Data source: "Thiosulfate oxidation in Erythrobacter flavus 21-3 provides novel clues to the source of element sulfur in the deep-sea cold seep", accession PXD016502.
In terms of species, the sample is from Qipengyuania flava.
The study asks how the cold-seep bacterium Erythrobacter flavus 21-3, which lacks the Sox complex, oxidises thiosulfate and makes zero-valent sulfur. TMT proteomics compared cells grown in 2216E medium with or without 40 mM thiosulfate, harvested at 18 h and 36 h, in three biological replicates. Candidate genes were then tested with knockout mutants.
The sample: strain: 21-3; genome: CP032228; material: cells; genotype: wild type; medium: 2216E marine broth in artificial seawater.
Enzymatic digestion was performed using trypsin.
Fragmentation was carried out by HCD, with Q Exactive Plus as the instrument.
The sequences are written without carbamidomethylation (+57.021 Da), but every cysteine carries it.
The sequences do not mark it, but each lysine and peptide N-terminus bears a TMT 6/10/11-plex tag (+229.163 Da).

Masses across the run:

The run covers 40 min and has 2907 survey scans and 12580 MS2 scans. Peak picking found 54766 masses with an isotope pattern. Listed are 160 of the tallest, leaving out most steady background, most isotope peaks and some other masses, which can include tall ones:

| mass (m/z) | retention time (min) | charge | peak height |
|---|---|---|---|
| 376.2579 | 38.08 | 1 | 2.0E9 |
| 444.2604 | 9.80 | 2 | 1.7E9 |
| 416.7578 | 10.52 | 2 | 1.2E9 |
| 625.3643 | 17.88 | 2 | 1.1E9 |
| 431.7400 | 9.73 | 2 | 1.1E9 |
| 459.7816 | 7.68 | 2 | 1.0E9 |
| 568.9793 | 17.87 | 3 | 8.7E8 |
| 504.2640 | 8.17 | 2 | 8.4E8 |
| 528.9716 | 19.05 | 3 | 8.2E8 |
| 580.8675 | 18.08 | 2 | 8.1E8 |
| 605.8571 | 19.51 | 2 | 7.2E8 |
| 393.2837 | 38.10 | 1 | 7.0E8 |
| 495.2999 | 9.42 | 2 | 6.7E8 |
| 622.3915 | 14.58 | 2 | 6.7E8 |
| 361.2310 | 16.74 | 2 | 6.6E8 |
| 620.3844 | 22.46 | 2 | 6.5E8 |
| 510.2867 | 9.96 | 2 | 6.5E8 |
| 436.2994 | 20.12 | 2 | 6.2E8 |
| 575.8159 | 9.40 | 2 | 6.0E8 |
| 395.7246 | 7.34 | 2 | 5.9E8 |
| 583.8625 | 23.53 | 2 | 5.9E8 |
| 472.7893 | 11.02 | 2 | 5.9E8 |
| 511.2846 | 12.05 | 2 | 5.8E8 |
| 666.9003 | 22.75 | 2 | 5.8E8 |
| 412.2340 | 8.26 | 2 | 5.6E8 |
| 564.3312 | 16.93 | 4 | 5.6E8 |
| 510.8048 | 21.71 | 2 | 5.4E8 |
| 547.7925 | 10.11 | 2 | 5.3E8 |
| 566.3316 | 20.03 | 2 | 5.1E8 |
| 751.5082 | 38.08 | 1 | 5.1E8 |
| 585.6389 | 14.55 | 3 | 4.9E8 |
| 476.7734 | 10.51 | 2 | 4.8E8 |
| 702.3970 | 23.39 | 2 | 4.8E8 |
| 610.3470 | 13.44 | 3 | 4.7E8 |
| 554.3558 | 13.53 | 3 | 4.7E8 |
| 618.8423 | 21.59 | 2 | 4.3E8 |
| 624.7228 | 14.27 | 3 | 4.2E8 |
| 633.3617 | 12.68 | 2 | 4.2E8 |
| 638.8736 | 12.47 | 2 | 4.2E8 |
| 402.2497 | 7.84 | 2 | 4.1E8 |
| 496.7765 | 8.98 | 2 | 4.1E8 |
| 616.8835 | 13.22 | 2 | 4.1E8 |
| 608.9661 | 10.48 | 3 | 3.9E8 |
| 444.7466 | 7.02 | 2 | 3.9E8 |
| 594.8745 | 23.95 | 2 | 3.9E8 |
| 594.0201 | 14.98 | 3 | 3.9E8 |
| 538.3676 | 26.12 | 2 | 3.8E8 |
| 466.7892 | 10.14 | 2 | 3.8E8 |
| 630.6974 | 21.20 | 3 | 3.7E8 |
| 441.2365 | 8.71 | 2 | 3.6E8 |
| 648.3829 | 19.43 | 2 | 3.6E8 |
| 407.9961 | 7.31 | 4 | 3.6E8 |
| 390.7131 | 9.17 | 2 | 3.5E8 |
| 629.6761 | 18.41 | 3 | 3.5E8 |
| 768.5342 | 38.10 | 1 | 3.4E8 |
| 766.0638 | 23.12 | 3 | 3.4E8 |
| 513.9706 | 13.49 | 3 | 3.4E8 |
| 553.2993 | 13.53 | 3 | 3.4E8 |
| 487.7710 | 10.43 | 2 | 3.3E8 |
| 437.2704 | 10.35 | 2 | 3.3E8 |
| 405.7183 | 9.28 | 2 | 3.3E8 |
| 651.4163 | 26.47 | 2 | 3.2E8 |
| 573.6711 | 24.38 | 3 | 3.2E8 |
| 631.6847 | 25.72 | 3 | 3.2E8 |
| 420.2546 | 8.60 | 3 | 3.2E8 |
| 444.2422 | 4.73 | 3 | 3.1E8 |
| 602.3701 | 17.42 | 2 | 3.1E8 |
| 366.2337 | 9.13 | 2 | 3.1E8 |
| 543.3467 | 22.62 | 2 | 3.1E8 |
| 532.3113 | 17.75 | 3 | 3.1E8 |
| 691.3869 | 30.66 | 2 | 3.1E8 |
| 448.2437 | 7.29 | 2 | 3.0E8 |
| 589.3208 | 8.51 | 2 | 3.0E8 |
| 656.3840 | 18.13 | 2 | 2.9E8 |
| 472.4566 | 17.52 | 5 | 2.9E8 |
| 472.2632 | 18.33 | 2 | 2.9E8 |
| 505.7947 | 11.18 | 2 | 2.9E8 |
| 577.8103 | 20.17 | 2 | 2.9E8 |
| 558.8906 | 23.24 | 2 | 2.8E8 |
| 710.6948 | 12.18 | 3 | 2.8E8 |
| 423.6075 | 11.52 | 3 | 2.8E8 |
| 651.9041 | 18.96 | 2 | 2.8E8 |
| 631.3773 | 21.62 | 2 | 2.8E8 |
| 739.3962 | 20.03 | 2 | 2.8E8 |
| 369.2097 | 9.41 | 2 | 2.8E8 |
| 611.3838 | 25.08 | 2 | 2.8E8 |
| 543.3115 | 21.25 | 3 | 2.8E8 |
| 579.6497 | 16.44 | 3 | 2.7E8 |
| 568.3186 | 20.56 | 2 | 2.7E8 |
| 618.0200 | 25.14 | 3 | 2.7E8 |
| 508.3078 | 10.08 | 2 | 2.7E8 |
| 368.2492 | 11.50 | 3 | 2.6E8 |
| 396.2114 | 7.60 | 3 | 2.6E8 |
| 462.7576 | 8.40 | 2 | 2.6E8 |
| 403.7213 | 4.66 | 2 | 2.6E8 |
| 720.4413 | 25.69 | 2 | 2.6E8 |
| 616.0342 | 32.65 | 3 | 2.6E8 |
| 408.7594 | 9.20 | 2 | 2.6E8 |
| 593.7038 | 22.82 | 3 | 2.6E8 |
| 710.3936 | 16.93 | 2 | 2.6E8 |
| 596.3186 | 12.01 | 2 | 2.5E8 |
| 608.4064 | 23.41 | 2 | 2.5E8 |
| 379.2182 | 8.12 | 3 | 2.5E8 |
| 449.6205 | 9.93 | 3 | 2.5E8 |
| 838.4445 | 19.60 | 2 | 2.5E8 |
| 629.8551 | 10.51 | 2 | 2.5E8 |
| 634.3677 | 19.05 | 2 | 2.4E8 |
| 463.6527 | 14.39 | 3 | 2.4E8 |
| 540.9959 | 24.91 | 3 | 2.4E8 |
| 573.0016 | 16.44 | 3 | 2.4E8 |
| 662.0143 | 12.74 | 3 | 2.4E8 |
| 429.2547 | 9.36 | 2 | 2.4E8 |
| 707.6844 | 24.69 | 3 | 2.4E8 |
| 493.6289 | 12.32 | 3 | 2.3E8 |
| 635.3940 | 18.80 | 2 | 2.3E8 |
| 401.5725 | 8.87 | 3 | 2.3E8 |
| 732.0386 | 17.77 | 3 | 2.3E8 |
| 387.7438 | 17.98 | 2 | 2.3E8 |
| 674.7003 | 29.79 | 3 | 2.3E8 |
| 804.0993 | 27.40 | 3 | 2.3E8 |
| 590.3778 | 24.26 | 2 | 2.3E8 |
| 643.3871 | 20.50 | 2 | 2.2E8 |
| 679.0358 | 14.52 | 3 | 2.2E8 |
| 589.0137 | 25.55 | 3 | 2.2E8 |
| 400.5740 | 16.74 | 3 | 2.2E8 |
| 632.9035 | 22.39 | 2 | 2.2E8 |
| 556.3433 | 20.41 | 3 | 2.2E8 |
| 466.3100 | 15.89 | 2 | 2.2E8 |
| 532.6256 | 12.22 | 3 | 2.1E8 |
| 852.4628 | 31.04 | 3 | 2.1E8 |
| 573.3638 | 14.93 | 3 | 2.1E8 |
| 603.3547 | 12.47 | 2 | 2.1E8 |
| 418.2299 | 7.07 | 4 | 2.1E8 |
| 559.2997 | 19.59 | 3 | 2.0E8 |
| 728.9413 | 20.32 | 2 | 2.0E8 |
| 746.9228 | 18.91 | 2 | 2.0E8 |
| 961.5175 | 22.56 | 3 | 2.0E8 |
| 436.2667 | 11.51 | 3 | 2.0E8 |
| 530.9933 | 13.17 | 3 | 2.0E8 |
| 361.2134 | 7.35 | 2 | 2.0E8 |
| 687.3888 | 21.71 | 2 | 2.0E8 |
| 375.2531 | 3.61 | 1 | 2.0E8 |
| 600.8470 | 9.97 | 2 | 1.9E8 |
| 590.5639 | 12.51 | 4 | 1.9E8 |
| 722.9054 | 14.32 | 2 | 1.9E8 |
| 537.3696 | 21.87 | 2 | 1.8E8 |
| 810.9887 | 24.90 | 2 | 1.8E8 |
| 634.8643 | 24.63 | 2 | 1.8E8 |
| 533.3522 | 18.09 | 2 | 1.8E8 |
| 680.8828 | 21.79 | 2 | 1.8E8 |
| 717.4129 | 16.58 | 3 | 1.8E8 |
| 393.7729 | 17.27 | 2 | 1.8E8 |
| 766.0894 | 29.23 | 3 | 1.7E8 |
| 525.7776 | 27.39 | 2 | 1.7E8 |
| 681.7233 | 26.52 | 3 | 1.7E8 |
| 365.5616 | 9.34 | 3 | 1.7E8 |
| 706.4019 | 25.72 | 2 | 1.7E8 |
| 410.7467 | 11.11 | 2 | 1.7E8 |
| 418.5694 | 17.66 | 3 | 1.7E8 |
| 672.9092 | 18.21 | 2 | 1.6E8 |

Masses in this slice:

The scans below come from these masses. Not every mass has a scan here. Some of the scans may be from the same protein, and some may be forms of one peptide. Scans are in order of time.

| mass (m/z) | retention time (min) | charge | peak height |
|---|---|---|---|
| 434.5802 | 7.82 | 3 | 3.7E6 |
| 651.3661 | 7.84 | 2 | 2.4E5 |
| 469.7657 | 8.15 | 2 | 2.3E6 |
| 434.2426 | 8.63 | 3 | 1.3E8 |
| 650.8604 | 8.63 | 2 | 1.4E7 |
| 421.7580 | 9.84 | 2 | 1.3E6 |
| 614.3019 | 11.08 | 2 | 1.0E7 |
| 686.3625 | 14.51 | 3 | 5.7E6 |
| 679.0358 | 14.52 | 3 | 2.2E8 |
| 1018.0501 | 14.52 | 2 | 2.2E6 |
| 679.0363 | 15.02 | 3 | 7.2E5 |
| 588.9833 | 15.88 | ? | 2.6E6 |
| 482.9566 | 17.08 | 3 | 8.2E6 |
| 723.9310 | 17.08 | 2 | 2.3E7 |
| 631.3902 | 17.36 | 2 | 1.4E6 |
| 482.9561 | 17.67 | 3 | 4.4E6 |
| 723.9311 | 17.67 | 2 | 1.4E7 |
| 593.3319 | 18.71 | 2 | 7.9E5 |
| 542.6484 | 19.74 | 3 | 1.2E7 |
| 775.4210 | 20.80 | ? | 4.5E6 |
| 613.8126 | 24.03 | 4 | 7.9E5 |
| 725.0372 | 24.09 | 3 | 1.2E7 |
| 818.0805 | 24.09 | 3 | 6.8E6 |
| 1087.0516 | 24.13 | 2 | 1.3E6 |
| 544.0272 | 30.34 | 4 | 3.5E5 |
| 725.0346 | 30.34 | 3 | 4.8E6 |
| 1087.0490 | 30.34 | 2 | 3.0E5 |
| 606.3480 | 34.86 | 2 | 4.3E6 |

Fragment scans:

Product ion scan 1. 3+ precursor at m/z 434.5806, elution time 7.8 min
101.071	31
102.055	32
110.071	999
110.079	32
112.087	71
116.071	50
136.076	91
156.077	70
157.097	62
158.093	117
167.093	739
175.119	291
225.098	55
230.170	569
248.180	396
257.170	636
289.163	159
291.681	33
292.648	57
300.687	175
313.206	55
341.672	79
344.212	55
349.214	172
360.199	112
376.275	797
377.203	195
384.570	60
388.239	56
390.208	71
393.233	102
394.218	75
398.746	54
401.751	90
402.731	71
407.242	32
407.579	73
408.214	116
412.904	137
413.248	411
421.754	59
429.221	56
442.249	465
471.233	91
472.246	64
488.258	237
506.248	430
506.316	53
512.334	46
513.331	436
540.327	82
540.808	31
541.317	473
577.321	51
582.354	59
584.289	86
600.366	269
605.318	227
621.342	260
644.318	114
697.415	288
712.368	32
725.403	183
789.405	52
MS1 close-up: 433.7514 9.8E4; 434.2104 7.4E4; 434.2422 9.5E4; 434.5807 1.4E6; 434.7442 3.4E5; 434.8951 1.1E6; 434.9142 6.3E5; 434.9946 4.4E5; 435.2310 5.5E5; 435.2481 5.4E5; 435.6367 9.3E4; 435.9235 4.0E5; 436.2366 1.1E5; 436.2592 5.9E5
Assigned peaks:
ion	m/z
y1	376.28
y2	513.33
y2++	257.17
y3	600.37
y3++	300.69
y4	697.42
y4++	349.21
y5++	398.75
b1	377.20
b2	506.25
b3	605.32
b5	789.41
y3-H2O	582.35
y3-H2O++	291.68
b2-CH4SO	442.25
b3-CH4SO	541.32
b5-CH4SO	725.40
a3	577.32
parent-CH4SO+++	413.25
int SH	225.10
E immonium	102.06
H immonium	110.07
whole tag	230.17
Match: M(ox)EVPSHK (almost certain, 99%)
Protein: 50S ribosomal protein L11 methyltransferase (EKJ_25580, A0A3T1CL59, Qipengyuania flava)

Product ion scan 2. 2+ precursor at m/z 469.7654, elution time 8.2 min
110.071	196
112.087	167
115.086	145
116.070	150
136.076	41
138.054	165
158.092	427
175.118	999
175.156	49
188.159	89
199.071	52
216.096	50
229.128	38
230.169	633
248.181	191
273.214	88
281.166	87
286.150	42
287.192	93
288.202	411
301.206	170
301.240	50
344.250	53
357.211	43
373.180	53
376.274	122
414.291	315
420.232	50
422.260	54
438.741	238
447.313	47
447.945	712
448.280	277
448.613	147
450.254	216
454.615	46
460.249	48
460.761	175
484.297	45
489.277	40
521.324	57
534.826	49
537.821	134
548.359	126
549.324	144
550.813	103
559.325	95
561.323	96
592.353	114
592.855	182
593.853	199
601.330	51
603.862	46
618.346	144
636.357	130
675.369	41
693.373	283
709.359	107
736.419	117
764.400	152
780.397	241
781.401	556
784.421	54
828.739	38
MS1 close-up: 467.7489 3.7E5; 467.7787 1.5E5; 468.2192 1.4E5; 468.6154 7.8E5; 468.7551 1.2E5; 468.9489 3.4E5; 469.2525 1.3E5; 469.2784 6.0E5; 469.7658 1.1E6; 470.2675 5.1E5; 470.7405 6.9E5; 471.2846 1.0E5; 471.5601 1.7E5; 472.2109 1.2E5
Assigned peaks:
ion	m/z
y1	175.12
y5	489.28
b1	287.19
b2	450.25
b3	549.32
b4	636.36
b5	693.37
b6	764.40
y1-NH3	158.09
y2-NH3	229.13
y3-NH3	286.15
y4-NH3	373.18
b4-H2O	618.35
b5-H2O	675.37
a2	422.26
a3	521.32
a6	736.42
parent-H2O++	460.76
int SGA	216.10
R-NH3 immonium	112.09
Y immonium	136.08
whole tag	230.17
Match: GYVSGAR (almost certain, 98%)
Protein: Serine protease (D0Y83_13660, A0A5P6NFL3, Qipengyuania flava)

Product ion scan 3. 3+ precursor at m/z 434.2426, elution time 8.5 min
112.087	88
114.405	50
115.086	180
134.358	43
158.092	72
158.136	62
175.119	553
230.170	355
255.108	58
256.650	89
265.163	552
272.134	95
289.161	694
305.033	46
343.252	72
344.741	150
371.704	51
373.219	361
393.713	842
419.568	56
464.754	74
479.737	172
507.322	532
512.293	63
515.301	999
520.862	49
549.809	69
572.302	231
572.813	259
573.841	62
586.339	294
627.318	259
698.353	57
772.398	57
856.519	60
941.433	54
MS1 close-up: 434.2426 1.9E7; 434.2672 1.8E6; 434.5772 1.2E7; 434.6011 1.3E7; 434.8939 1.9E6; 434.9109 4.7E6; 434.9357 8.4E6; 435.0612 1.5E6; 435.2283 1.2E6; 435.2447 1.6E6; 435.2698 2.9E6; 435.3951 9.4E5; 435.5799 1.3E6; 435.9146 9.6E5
Assigned peaks:
ion	m/z
y1	175.12
y3	373.22
y4++	265.16
y7++	393.71
y9++	479.74
b1	343.25
b3	515.30
b4	586.34
b6	772.40
b7++	464.75
y1-NH3	158.09
y4-NH3	512.29
y4-NH3++	256.65
y5-NH3	627.32
y6-NH3	698.35
y9-NH3	941.43
int DR	272.13
R-NH3 immonium	112.09
whole tag	230.17
Match: LGDAADRPTR (almost certain, 99%)
Protein: Energy-dependent translational throttle protein EttA (chvD, A0A222EZG8, Qipengyuania flava)

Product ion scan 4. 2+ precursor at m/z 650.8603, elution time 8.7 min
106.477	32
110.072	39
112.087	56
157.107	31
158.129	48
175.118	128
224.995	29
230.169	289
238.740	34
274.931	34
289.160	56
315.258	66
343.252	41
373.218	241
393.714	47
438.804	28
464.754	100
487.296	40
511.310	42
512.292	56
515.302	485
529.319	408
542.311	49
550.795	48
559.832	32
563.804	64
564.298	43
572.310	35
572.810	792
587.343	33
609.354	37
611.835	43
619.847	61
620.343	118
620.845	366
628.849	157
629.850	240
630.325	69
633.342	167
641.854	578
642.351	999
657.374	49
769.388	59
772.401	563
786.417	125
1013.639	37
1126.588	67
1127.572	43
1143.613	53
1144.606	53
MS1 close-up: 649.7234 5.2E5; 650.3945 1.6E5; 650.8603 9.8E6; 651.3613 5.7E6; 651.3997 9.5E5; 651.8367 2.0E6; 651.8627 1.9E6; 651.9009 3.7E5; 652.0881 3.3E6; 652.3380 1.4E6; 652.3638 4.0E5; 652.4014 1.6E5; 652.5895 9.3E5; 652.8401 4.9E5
Same neutral mass as scan 3, at another charge and at about the same time. The peaks in common include that scan's b1, b3, b6, b7++, y1, y3 and y7++.
Assigned peaks:
ion	m/z
y1	175.12
y3	373.22
y4	529.32
y7	786.42
y7++	393.71
b1	343.25
b3	515.30
b5	657.37
b6	772.40
b7++	464.75
b9++	563.80
y1-H2O	157.11
y4-H2O	511.31
y4-NH3	512.29
y7-NH3	769.39
a1	315.26
parent-H2O++	641.85
parent-NH3++	642.35
R-NH3 immonium	112.09
whole tag	230.17
Match: LGDAADRPTR (almost certain, 99%)
Protein: Energy-dependent translational throttle protein EttA (chvD, A0A222EZG8, Qipengyuania flava)

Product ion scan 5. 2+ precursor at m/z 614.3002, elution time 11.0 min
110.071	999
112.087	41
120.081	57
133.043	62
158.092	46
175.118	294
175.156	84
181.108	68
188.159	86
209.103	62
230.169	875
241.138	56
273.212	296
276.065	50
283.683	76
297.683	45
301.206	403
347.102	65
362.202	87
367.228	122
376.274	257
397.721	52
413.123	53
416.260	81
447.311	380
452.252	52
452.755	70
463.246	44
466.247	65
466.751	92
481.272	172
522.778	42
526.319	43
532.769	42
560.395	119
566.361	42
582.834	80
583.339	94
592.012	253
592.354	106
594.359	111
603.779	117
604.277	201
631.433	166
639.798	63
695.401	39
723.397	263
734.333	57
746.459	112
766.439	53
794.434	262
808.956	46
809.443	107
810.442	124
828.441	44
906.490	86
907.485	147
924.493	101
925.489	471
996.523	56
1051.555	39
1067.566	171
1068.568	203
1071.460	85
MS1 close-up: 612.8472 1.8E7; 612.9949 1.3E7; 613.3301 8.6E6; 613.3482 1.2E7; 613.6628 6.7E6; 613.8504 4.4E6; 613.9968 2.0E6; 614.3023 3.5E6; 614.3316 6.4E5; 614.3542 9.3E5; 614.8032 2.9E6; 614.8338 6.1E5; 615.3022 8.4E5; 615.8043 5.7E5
Assigned peaks:
ion	m/z
y1	175.12
b4	734.33
y1-NH3	158.09
a2	463.25
R-NH3 immonium	112.09
F immonium	120.08
C(cam) immonium	133.04
whole tag	230.17
Match: TCENFTAR (about even, 45%)
Protein: DUF3422 family protein (D0Y83_01350, A0A5P6N7S2, Qipengyuania flava), if the peptide is right

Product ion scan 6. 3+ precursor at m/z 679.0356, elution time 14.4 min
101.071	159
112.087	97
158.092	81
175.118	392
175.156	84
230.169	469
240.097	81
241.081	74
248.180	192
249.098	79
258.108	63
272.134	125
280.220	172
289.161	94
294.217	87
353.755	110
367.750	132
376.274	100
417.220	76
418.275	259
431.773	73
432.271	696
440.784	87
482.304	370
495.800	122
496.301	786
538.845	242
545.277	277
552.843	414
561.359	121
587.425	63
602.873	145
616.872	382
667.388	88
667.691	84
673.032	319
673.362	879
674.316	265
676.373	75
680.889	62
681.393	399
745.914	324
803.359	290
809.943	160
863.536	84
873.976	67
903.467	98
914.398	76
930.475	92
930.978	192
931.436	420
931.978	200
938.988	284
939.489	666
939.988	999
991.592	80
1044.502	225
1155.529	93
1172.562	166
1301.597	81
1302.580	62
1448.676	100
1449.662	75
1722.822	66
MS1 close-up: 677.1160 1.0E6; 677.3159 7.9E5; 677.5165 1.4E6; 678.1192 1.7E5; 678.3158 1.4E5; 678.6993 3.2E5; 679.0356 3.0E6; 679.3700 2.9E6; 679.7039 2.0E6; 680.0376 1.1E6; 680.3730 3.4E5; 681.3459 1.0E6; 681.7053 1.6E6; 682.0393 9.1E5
Assigned peaks:
ion	m/z
y1	175.12
y2	289.16
y3	417.22
y4	545.28
y5	674.32
y6	803.36
y8	1044.50
y9	1172.56
y10	1301.60
y11	1448.68
b1	587.43
b1++	294.22
b2++	367.75
b3	863.54
b3++	432.27
b4	991.59
b4++	496.30
b5++	552.84
b6++	616.87
b7++	681.39
b8++	745.91
b9++	809.94
b10++	873.98
y1-NH3	158.09
y2-NH3	272.13
y7-NH3	914.40
y9-NH3	1155.53
parent-H2O+++	673.03
parent-NH3+++	673.36
int EQ-H2O	240.10
int EQ	258.11
Q immonium	101.07
R-NH3 immonium	112.09
whole tag	230.17
Match: KFEQLQEEQQNR (almost certain, 99%)
Protein: Energy-dependent translational throttle protein EttA (chvD, A0A222EZG8, Qipengyuania flava)

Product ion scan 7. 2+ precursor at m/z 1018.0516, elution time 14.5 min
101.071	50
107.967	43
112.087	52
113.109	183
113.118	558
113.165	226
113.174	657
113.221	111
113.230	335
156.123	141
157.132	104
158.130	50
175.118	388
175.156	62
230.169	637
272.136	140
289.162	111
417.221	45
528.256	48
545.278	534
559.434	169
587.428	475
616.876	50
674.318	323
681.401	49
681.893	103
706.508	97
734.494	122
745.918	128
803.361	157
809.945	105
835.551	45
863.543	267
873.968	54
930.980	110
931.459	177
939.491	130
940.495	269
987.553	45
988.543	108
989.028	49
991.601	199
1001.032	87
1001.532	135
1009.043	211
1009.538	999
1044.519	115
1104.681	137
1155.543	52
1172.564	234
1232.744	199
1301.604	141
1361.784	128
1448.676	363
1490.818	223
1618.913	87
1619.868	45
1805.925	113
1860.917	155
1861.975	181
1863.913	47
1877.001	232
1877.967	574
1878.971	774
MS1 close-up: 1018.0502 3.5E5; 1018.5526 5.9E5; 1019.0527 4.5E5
The same neutral mass as scan 6, at another charge and at about the same time. Shared peaks include that scan's y3, y4, y5, y6, y8, y9, y10 and y11.
Assigned peaks:
ion	m/z
y1	175.12
y2	289.16
y3	417.22
y4	545.28
y5	674.32
y6	803.36
y8	1044.52
y9	1172.56
y10	1301.60
y11	1448.68
b1	587.43
b2	734.49
b3	863.54
b4	991.60
b5	1104.68
b6	1232.74
b6++	616.88
b7	1361.78
b7++	681.40
b8	1490.82
b8++	745.92
b9	1618.91
b9++	809.95
b10++	873.97
b11++	930.98
y2-NH3	272.14
y4-NH3	528.26
y9-NH3	1155.54
a1	559.43
a2	706.51
a3	835.55
parent-H2O++	1009.04
parent-NH3++	1009.54
Q immonium	101.07
R-NH3 immonium	112.09
whole tag	230.17
Match: KFEQLQEEQQNR (almost certain, 99%)
Protein: Energy-dependent translational throttle protein EttA (chvD, A0A222EZG8, Qipengyuania flava)

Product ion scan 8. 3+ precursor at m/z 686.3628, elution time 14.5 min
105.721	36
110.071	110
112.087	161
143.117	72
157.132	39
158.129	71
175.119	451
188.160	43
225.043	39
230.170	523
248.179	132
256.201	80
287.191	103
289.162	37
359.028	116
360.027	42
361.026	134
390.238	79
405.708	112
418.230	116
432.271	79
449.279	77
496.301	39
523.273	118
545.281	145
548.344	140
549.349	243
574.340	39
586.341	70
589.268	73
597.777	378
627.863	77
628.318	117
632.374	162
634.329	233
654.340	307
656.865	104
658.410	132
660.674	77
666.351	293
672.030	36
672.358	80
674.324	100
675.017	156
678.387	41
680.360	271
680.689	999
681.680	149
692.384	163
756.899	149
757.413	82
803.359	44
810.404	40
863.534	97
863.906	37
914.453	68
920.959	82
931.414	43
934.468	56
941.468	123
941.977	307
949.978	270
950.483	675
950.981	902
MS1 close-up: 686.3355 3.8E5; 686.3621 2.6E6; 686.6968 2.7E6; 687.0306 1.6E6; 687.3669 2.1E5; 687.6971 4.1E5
Assigned peaks: -
Match: no confident match

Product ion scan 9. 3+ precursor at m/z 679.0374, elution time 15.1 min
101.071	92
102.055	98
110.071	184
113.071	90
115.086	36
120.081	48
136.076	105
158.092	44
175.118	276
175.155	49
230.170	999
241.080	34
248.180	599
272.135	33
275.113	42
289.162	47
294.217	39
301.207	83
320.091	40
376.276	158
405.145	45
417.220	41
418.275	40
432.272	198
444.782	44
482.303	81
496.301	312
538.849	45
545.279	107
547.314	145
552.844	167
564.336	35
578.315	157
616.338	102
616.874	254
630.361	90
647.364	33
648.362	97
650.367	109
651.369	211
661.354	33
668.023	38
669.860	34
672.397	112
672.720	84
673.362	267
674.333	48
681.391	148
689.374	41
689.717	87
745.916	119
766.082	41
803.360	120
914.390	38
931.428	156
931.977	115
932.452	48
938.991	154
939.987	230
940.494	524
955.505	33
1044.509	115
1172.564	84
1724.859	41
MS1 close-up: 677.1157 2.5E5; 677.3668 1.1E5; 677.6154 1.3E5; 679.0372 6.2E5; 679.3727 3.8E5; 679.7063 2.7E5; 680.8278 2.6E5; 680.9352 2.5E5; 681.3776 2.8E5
Same neutral mass as scan 7, at another charge. The peaks in common include that scan's b8++, y1, y2, y3, y4, y6, y8 and y9.
Assigned peaks:
ion	m/z
y1	175.12
y2	289.16
y3	417.22
y4	545.28
y6	803.36
y7	931.43
y8	1044.51
y9	1172.56
b1++	294.22
b3++	432.27
b4++	496.30
b5++	552.84
b6++	616.87
b7++	681.39
b8++	745.92
y1-NH3	158.09
y2-NH3	272.14
y7-NH3	914.39
b7-H2O++	672.40
parent-NH3+++	673.36
Q immonium	101.07
E immonium	102.06
F immonium	120.08
whole tag	230.17
Match: KFEQLQEEQQNR (almost certain, 99%)
Protein: Energy-dependent translational throttle protein EttA (chvD, A0A222EZG8, Qipengyuania flava)

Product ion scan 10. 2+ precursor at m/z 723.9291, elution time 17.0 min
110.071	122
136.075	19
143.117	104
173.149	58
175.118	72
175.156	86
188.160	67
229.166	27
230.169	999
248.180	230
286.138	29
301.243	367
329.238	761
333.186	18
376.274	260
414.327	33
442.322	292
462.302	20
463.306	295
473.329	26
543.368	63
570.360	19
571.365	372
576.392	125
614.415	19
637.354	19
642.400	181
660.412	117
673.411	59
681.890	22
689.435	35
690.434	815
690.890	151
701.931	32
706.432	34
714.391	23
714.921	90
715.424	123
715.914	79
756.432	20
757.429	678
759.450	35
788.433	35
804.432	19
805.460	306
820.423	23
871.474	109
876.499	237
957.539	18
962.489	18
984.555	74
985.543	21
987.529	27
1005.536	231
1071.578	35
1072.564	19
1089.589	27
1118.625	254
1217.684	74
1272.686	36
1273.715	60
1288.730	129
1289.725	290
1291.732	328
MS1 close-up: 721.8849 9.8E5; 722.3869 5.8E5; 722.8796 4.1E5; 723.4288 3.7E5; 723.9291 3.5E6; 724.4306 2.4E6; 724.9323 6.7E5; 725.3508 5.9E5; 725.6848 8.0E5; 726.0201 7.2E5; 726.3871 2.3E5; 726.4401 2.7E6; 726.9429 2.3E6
Assigned peaks:
ion	m/z
y1	376.27
y2	463.31
y3	576.39
y4	690.43
y5	805.46
y6	876.50
y7	1005.54
y8	1118.63
b1	329.24
b2	442.32
b3	571.37
b4	642.40
b5	757.43
b6	871.47
b7	984.56
b8	1071.58
y4-NH3	673.41
y5-NH3	788.43
y7-H2O	987.53
a1	301.24
a2	414.33
a3	543.37
parent-H2O++	714.92
parent-NH3++	715.42
whole tag	230.17
Match: VIEAN(deam)NISK (almost certain, 99%)
Protein: Energy-dependent translational throttle protein EttA (chvD, A0A222EZG8, Qipengyuania flava)

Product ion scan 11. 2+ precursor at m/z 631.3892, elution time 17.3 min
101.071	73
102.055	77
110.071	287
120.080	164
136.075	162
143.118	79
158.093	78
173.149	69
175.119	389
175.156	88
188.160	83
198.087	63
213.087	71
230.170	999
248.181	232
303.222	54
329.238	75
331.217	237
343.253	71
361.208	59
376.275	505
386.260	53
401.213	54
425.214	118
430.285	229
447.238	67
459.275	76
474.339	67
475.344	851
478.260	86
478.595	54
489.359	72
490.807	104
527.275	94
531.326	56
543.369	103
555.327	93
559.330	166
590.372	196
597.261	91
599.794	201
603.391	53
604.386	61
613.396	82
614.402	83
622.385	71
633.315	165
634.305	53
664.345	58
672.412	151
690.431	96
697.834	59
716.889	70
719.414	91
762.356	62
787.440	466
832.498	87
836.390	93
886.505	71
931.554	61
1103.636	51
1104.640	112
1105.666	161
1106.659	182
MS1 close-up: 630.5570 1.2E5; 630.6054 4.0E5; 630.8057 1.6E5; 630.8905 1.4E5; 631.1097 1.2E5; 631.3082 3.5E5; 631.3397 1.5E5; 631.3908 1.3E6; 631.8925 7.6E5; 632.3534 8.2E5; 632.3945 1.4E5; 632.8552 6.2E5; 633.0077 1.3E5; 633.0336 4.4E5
Assigned peaks:
ion	m/z
y1	376.28
y2	475.34
y3	590.37
y4	719.41
y5	832.50
b1	331.22
b2	430.29
b3	543.37
b4	672.41
b5	787.44
b6	886.51
a1	303.22
parent-H2O++	622.39
E immonium	102.06
whole tag	230.17
Match: TVLEN(deam)VK (almost certain, 99%)
Protein: Energy-dependent translational throttle protein EttA (chvD, A0A222EZG8, Qipengyuania flava)

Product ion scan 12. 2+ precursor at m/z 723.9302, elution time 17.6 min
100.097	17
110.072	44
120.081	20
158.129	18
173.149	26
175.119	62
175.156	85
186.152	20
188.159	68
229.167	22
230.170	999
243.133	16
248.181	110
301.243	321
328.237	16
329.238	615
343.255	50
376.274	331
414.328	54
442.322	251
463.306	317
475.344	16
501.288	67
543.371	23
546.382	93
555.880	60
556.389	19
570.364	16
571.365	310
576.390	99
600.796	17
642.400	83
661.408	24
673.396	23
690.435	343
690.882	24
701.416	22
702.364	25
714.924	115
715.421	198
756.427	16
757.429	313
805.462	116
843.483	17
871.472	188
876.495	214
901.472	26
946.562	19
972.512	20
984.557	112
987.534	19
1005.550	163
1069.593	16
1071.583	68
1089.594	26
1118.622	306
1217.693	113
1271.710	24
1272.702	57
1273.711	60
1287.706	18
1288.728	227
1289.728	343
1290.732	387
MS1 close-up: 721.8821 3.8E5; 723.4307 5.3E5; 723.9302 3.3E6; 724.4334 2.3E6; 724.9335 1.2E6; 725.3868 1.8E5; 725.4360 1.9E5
The same precursor as scan 10. Shared peaks include scan 10's y1, y2, y3, y4, y5, y6, y7 and y8.
Assigned peaks:
ion	m/z
y1	376.27
y2	463.31
y3	576.39
y4	690.44
y5	805.46
y6	876.50
y7	1005.55
y8	1118.62
b1	329.24
b2	442.32
b3	571.37
b4	642.40
b5	757.43
b6	871.47
b7	984.56
b8	1071.58
y7-H2O	987.53
a1	301.24
a2	414.33
a3	543.37
parent-H2O++	714.92
parent-NH3++	715.42
int IE	243.13
whole tag	230.17
Match: VIEAN(deam)NISK (almost certain, 99%)
Protein: Energy-dependent translational throttle protein EttA (chvD, A0A222EZG8, Qipengyuania flava)

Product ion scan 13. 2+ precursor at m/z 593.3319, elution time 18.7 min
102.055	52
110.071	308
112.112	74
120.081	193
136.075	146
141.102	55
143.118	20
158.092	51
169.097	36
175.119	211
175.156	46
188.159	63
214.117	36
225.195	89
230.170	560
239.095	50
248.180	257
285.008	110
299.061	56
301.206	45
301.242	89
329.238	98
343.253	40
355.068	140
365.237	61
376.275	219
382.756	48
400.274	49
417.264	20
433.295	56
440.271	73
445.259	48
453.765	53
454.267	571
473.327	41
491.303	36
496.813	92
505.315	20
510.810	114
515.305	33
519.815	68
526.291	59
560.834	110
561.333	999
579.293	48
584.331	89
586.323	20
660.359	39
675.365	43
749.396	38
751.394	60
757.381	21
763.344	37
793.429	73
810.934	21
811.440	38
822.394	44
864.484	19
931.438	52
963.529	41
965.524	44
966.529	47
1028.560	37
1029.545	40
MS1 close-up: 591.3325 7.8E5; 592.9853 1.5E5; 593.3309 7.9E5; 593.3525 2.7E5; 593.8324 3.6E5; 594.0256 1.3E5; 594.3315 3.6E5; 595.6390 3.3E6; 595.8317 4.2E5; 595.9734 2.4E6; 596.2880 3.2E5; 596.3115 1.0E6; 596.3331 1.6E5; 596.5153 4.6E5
Assigned peaks: -
Match: no reliable match

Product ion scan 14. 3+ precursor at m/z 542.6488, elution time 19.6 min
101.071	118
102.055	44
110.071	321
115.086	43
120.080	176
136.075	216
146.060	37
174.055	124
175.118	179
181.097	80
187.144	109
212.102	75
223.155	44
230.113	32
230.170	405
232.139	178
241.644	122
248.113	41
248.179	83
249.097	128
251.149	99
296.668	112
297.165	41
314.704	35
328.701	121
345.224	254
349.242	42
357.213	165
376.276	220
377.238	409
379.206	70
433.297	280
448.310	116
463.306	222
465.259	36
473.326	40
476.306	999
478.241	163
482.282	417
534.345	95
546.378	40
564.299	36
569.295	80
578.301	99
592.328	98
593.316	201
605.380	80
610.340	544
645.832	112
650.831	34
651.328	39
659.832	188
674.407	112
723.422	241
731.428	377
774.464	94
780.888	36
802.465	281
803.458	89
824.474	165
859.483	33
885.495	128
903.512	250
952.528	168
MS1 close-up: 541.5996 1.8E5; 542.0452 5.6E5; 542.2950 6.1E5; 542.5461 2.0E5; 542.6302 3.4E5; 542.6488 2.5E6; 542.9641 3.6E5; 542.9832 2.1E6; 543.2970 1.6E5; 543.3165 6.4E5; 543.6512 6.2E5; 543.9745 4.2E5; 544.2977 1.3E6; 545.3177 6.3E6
Assigned peaks:
ion	m/z
y1	175.12
y2	232.14
y3	345.22
y4	482.28
y4++	241.64
y5	610.34
y6	723.42
y7	824.47
y9	952.53
b1	377.24
b2	476.31
b4	674.41
b5	731.43
b6	802.47
b7	903.51
y4-NH3	465.26
y5-NH3	593.32
y5-NH3++	297.17
b7-H2O	885.50
a1	349.24
a2	448.31
a6	774.46
int TGA-H2O	212.10
int HL-CO	223.16
int TGA	230.11
int HL	251.15
int IQH	379.21
Q immonium	101.07
H immonium	110.07
F immonium	120.08
whole tag	230.17
Match: FVPTGATIQHLGR (almost certain, 99%)
Protein: Glycerol-3-phosphate dehydrogenase (EKJ_10510, A0A3T1CGV6, Qipengyuania flava)

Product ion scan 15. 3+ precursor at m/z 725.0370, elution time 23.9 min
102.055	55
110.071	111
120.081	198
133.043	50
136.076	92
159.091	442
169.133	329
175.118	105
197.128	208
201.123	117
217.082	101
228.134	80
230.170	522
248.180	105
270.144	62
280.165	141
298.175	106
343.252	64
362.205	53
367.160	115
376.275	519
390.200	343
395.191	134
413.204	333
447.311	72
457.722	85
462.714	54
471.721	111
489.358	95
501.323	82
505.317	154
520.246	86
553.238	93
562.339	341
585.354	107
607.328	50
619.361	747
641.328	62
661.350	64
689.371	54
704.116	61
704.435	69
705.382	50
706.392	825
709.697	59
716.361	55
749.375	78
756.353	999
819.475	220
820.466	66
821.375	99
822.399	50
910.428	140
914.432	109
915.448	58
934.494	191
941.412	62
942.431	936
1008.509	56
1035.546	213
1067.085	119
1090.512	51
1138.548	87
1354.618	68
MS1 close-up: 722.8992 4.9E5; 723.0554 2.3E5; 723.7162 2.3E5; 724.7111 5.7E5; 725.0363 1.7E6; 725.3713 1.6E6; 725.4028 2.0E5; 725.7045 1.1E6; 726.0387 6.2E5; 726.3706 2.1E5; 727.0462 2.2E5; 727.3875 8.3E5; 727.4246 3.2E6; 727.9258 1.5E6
Assigned peaks:
ion	m/z
y1	376.28
y2	505.32
y3	562.34
y4	619.36
y5	706.39
y6	819.48
y7	934.49
y8	1035.55
b1	390.20
b4	641.33
b5	756.35
b6	942.43
b8	1138.55
b10	1354.62
y5-NH3	689.37
y10-H2O++	607.33
a1	362.21
a6	914.43
int PV-CO	169.13
int PV	197.13
int VT	201.12
int TD	217.08
int PVT-H2O	280.17
int PVT	298.18
int PPGD	367.16
int PVTD	413.20
int PPGDW	553.24
E immonium	102.06
C(cam) immonium	133.04
W immonium	159.09
whole tag	230.17
Match: CPPGDWPVTDLSGGEK (almost certain, 99%)
Protein: Energy-dependent translational throttle protein EttA (chvD, A0A222EZG8, Qipengyuania flava)

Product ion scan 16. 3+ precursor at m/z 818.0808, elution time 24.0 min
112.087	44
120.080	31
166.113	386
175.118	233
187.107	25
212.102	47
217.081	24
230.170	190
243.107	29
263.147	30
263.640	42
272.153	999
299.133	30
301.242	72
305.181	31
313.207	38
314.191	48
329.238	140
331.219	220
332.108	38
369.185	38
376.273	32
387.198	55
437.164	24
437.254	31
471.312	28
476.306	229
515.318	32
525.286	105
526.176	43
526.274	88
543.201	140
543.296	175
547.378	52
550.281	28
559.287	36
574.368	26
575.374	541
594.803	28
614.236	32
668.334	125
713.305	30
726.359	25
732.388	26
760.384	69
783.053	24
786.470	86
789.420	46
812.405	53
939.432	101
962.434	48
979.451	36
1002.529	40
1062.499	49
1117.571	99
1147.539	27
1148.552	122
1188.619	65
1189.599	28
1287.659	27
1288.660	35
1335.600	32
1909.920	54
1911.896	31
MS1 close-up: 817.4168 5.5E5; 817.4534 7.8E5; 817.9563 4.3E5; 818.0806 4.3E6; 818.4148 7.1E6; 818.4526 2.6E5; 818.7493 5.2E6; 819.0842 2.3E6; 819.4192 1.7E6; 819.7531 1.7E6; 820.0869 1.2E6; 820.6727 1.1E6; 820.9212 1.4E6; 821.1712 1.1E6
Assigned peaks:
ion	m/z
y1	175.12
y2	331.22
y2++	166.11
y4	543.30
y4++	272.15
y8	979.45
y12++	668.33
y17++	939.43
y19++	1062.50
b1	329.24
b2	476.31
b3	575.37
b5	786.47
b8	1117.57
b16	1909.92
y2-H2O	313.21
y2-NH3	314.19
y4-H2O	525.29
y4-NH3	526.27
y4-H2O++	263.15
y4-NH3++	263.64
y8-NH3	962.43
y10-H2O	1147.54
a1	301.24
a3	547.38
parent-NH3+++	812.41
int VS	187.11
int PN	212.10
int SE	217.08
int PNS	299.13
int SED	332.11
int PDR	369.19
int SSFD	437.16
int PNSED	543.20
int PNSEDA	614.24
R-NH3 immonium	112.09
F immonium	120.08
whole tag	230.17
Match: VFVPNSEDAVSVSSFDPDRR (almost certain, 99%)
Protein: Serine protease (D0Y83_13660, A0A5P6NFL3, Qipengyuania flava)

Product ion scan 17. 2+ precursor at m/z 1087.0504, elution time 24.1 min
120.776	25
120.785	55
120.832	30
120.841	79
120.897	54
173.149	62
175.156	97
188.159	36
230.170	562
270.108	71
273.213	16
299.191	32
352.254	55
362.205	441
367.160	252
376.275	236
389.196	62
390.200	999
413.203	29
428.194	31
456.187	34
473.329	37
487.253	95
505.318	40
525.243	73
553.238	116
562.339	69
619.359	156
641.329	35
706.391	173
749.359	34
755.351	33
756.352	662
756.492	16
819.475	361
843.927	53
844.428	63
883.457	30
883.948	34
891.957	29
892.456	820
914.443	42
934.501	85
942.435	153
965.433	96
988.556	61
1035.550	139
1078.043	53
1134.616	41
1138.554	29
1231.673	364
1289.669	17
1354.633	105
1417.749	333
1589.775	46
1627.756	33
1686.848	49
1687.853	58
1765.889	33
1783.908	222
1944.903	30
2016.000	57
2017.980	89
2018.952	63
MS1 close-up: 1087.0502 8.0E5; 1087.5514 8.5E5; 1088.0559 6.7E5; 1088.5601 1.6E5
Same neutral mass as scan 15, at another charge and at about the same time. Recurring here: that scan's y1, y2, y3, y4, y5, y6, y7 and y8.
Assigned peaks:
ion	m/z
y1	376.28
y2	505.32
y3	562.34
y4	619.36
y5	706.39
y6	819.48
y7	934.50
y8	1035.55
y9	1134.62
y10	1231.67
y11	1417.75
y14	1686.85
y14++	843.93
y15	1783.91
y15++	892.46
b1	390.20
b2	487.25
b4	641.33
b5	756.35
b6	942.44
b8	1138.55
b10	1354.63
y15-H2O	1765.89
y15-H2O++	883.46
y15-NH3++	883.95
a1	362.21
a6	914.44
parent-H2O++	1078.04
int PGD	270.11
int PPGD	367.16
int PVTD	413.20
int PGDW	456.19
int PPGDW	553.24
whole tag	230.17
y14++ isotope	844.43
y14 isotope	1687.85
Match: CPPGDWPVTDLSGGEK (almost certain, 99%)
Protein: Energy-dependent translational throttle protein EttA (chvD, A0A222EZG8, Qipengyuania flava)

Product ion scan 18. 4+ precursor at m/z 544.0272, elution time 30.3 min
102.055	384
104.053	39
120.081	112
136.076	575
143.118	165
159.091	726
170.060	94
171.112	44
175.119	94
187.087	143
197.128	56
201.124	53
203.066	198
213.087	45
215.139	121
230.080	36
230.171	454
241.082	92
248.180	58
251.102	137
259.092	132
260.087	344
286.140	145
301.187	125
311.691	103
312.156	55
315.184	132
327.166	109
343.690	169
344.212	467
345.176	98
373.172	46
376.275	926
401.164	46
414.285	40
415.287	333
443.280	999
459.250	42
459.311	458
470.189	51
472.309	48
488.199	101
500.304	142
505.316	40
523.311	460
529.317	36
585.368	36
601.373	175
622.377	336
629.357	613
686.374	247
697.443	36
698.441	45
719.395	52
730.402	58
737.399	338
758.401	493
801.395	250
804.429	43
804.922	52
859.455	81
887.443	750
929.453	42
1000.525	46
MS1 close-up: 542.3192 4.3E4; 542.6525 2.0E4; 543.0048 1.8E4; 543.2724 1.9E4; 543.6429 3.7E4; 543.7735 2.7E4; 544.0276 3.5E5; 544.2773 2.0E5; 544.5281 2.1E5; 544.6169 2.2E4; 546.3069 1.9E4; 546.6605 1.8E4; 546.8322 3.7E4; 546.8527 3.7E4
Assigned peaks:
ion	m/z
y1	376.28
y2	523.31
y3	686.37
y3++	343.69
y4	801.40
b1	344.21
b2	443.28
b3	629.36
b4	758.40
b5	887.44
b6	1000.53
y2-CH4SO	459.31
y3-CH4SO	622.38
y3-CH4SO++	311.69
y4-CH4SO	737.40
a2	415.29
a4	730.40
int GL-CO	143.12
int GL	171.11
int IS	201.12
int SD	203.07
int EE-H2O	241.08
int EE	259.09
int SDG	260.09
int DGL	286.14
int ISDG	373.17
int DGLD	401.16
E immonium	102.06
M immonium	104.05
Y immonium	136.08
W immonium	159.09
whole tag	230.17
Match: NVWEEISDGLDYM(ox)K (almost certain, 99%)
Protein: Energy-dependent translational throttle protein EttA (chvD, A0A222EZG8, Qipengyuania flava)

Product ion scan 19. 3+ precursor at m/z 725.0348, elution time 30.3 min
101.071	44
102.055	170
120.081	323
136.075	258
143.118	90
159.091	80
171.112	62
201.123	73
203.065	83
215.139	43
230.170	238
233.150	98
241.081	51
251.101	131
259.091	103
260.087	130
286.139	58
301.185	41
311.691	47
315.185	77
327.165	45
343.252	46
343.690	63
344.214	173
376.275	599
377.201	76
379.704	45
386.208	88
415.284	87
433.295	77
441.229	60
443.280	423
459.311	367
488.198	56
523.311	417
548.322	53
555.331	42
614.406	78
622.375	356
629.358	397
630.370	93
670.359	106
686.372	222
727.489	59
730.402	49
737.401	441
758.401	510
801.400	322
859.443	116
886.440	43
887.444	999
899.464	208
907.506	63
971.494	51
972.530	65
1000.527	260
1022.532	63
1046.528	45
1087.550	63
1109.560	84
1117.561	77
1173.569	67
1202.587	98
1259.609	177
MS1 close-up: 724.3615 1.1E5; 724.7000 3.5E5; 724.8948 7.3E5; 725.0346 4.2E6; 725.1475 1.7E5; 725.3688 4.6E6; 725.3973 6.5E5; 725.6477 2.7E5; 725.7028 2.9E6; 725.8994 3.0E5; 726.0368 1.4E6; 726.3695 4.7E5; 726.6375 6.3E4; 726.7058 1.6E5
Same neutral mass as scan 18, at another charge and at about the same time. Shared peaks include scan 18's b4, b5, b6, y1, y2, y3, y3++ and y4.
Assigned peaks:
ion	m/z
y1	376.28
y2	523.31
y3	686.37
y3++	343.69
y4	801.40
y8	1173.57
b1	344.21
b2	443.28
b3	629.36
b4	758.40
b5	887.44
b6	1000.53
b7	1087.55
b8	1202.59
b9	1259.61
y2-CH4SO	459.31
y3-CH4SO	622.38
y3-CH4SO++	311.69
y4-CH4SO	737.40
y6-CH4SO	907.51
y7-CH4SO	1022.53
y8-CH4SO	1109.56
a2	415.28
a4	730.40
a5	859.44
a6	972.53
int GL-CO	143.12
int GL	171.11
int IS	201.12
int SD	203.07
int EE-H2O	241.08
int EE	259.09
int SDG	260.09
int DGL	286.14
E immonium	102.06
Y immonium	136.08
W immonium	159.09
whole tag	230.17
Match: NVWEEISDGLDYM(ox)K (almost certain, 99%)
Protein: Energy-dependent translational throttle protein EttA (chvD, A0A222EZG8, Qipengyuania flava)

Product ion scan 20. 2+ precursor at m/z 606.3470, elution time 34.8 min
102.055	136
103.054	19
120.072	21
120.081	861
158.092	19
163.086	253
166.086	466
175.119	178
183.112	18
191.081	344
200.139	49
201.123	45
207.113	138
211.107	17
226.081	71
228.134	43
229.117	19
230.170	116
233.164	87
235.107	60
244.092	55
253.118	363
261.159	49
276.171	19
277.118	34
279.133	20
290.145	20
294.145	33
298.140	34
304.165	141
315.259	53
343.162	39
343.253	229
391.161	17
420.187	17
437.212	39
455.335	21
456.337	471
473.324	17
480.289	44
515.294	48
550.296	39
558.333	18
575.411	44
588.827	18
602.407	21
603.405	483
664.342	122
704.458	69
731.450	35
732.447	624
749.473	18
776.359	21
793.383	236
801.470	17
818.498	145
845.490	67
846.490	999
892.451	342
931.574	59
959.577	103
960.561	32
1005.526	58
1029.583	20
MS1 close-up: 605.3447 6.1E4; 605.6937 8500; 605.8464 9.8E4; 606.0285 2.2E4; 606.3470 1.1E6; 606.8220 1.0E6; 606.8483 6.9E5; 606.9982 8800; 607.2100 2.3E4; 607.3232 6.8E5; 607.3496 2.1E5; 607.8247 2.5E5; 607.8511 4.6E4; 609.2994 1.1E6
Assigned peaks:
ion	m/z
y1	166.09
y2	253.12
b1	343.25
b2	456.34
b3	603.41
b4	732.45
b5	846.49
b6	959.58
y2-H2O	235.11
b7-NH3	1029.58
a1	315.26
a3	575.41
a5	818.50
a6	931.57
int LS-H2O	183.11
int NL-CO	200.14
int LS	201.12
int EN-H2O	226.08
int NL	228.13
int LF-CO	233.16
int EN	244.09
int LF	261.16
int FE	277.12
int FEN	391.16
E immonium	102.06
F immonium	120.08
whole tag	230.17
Match: LLFENLSF (almost certain, 99%)
Protein: Energy-dependent translational throttle protein EttA (chvD, A0A222EZG8, Qipengyuania flava)

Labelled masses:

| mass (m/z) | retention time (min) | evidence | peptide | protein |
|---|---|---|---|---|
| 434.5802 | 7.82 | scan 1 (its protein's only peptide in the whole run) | M(ox)EVPSHK | 50S ribosomal protein L11 methyltransferase (A0A3T1CL59) (rests on one peptide) |
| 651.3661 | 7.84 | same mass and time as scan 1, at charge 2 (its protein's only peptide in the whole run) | M(ox)EVPSHK | 50S ribosomal protein L11 methyltransferase (A0A3T1CL59) (rests on one peptide) |
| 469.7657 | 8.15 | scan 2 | GYVSGAR | Serine protease (A0A5P6NFL3) |
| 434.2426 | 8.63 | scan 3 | LGDAADRPTR | chvD |
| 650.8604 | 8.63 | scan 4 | LGDAADRPTR | chvD |
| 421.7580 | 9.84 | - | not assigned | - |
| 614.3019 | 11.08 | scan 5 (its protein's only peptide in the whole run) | TCENFTAR (only a guess) | DUF3422 family protein (A0A5P6N7S2), if the peptide is right (rests on one peptide) |
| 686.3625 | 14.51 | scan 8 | not assigned | - |
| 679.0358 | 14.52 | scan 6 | KFEQLQEEQQNR | chvD |
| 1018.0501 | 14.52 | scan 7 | KFEQLQEEQQNR | chvD |
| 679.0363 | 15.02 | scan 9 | KFEQLQEEQQNR | chvD |
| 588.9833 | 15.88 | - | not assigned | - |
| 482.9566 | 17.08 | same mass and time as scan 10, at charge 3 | VIEAN(deam)NISK | chvD |
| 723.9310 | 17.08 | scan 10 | VIEAN(deam)NISK | chvD |
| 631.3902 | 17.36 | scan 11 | TVLEN(deam)VK | chvD |
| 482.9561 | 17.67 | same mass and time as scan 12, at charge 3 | VIEAN(deam)NISK | chvD |
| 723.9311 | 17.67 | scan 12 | VIEAN(deam)NISK | chvD |
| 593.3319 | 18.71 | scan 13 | not assigned | - |
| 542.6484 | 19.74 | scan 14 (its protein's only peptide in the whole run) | FVPTGATIQHLGR | Glycerol-3-phosphate dehydrogenase (A0A3T1CGV6) (rests on one peptide) |
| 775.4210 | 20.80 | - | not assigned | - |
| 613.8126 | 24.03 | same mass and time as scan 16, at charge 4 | VFVPNSEDAVSVSSFDPDRR | Serine protease (A0A5P6NFL3) |
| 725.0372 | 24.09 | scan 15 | CPPGDWPVTDLSGGEK | chvD |
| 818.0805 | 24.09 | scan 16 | VFVPNSEDAVSVSSFDPDRR | Serine protease (A0A5P6NFL3) |
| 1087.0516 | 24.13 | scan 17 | CPPGDWPVTDLSGGEK | chvD |
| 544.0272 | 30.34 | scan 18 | NVWEEISDGLDYM(ox)K | chvD |
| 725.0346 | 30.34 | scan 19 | NVWEEISDGLDYM(ox)K | chvD |
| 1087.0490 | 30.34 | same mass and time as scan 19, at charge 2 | NVWEEISDGLDYM(ox)K | chvD |
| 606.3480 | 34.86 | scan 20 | LLFENLSF | chvD |

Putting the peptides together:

- Scans 2 and 16: 2 peptides of Serine protease (D0Y83_13660, A0A5P6NFL3, Qipengyuania flava). These scans cover residues 167-173 and 432-451 of its 516 residues.
- Scans 3, 4, 6, 7, 9, 10, 11, 12, 15, 17, 18, 19 and 20: 7 peptides of Energy-dependent translational throttle protein EttA (chvD, A0A222EZG8, Qipengyuania flava). These scans cover residues 87-93, 155-170, 295-306, 325-333, 339-346, 405-418 and 540-549 of its 557 residues.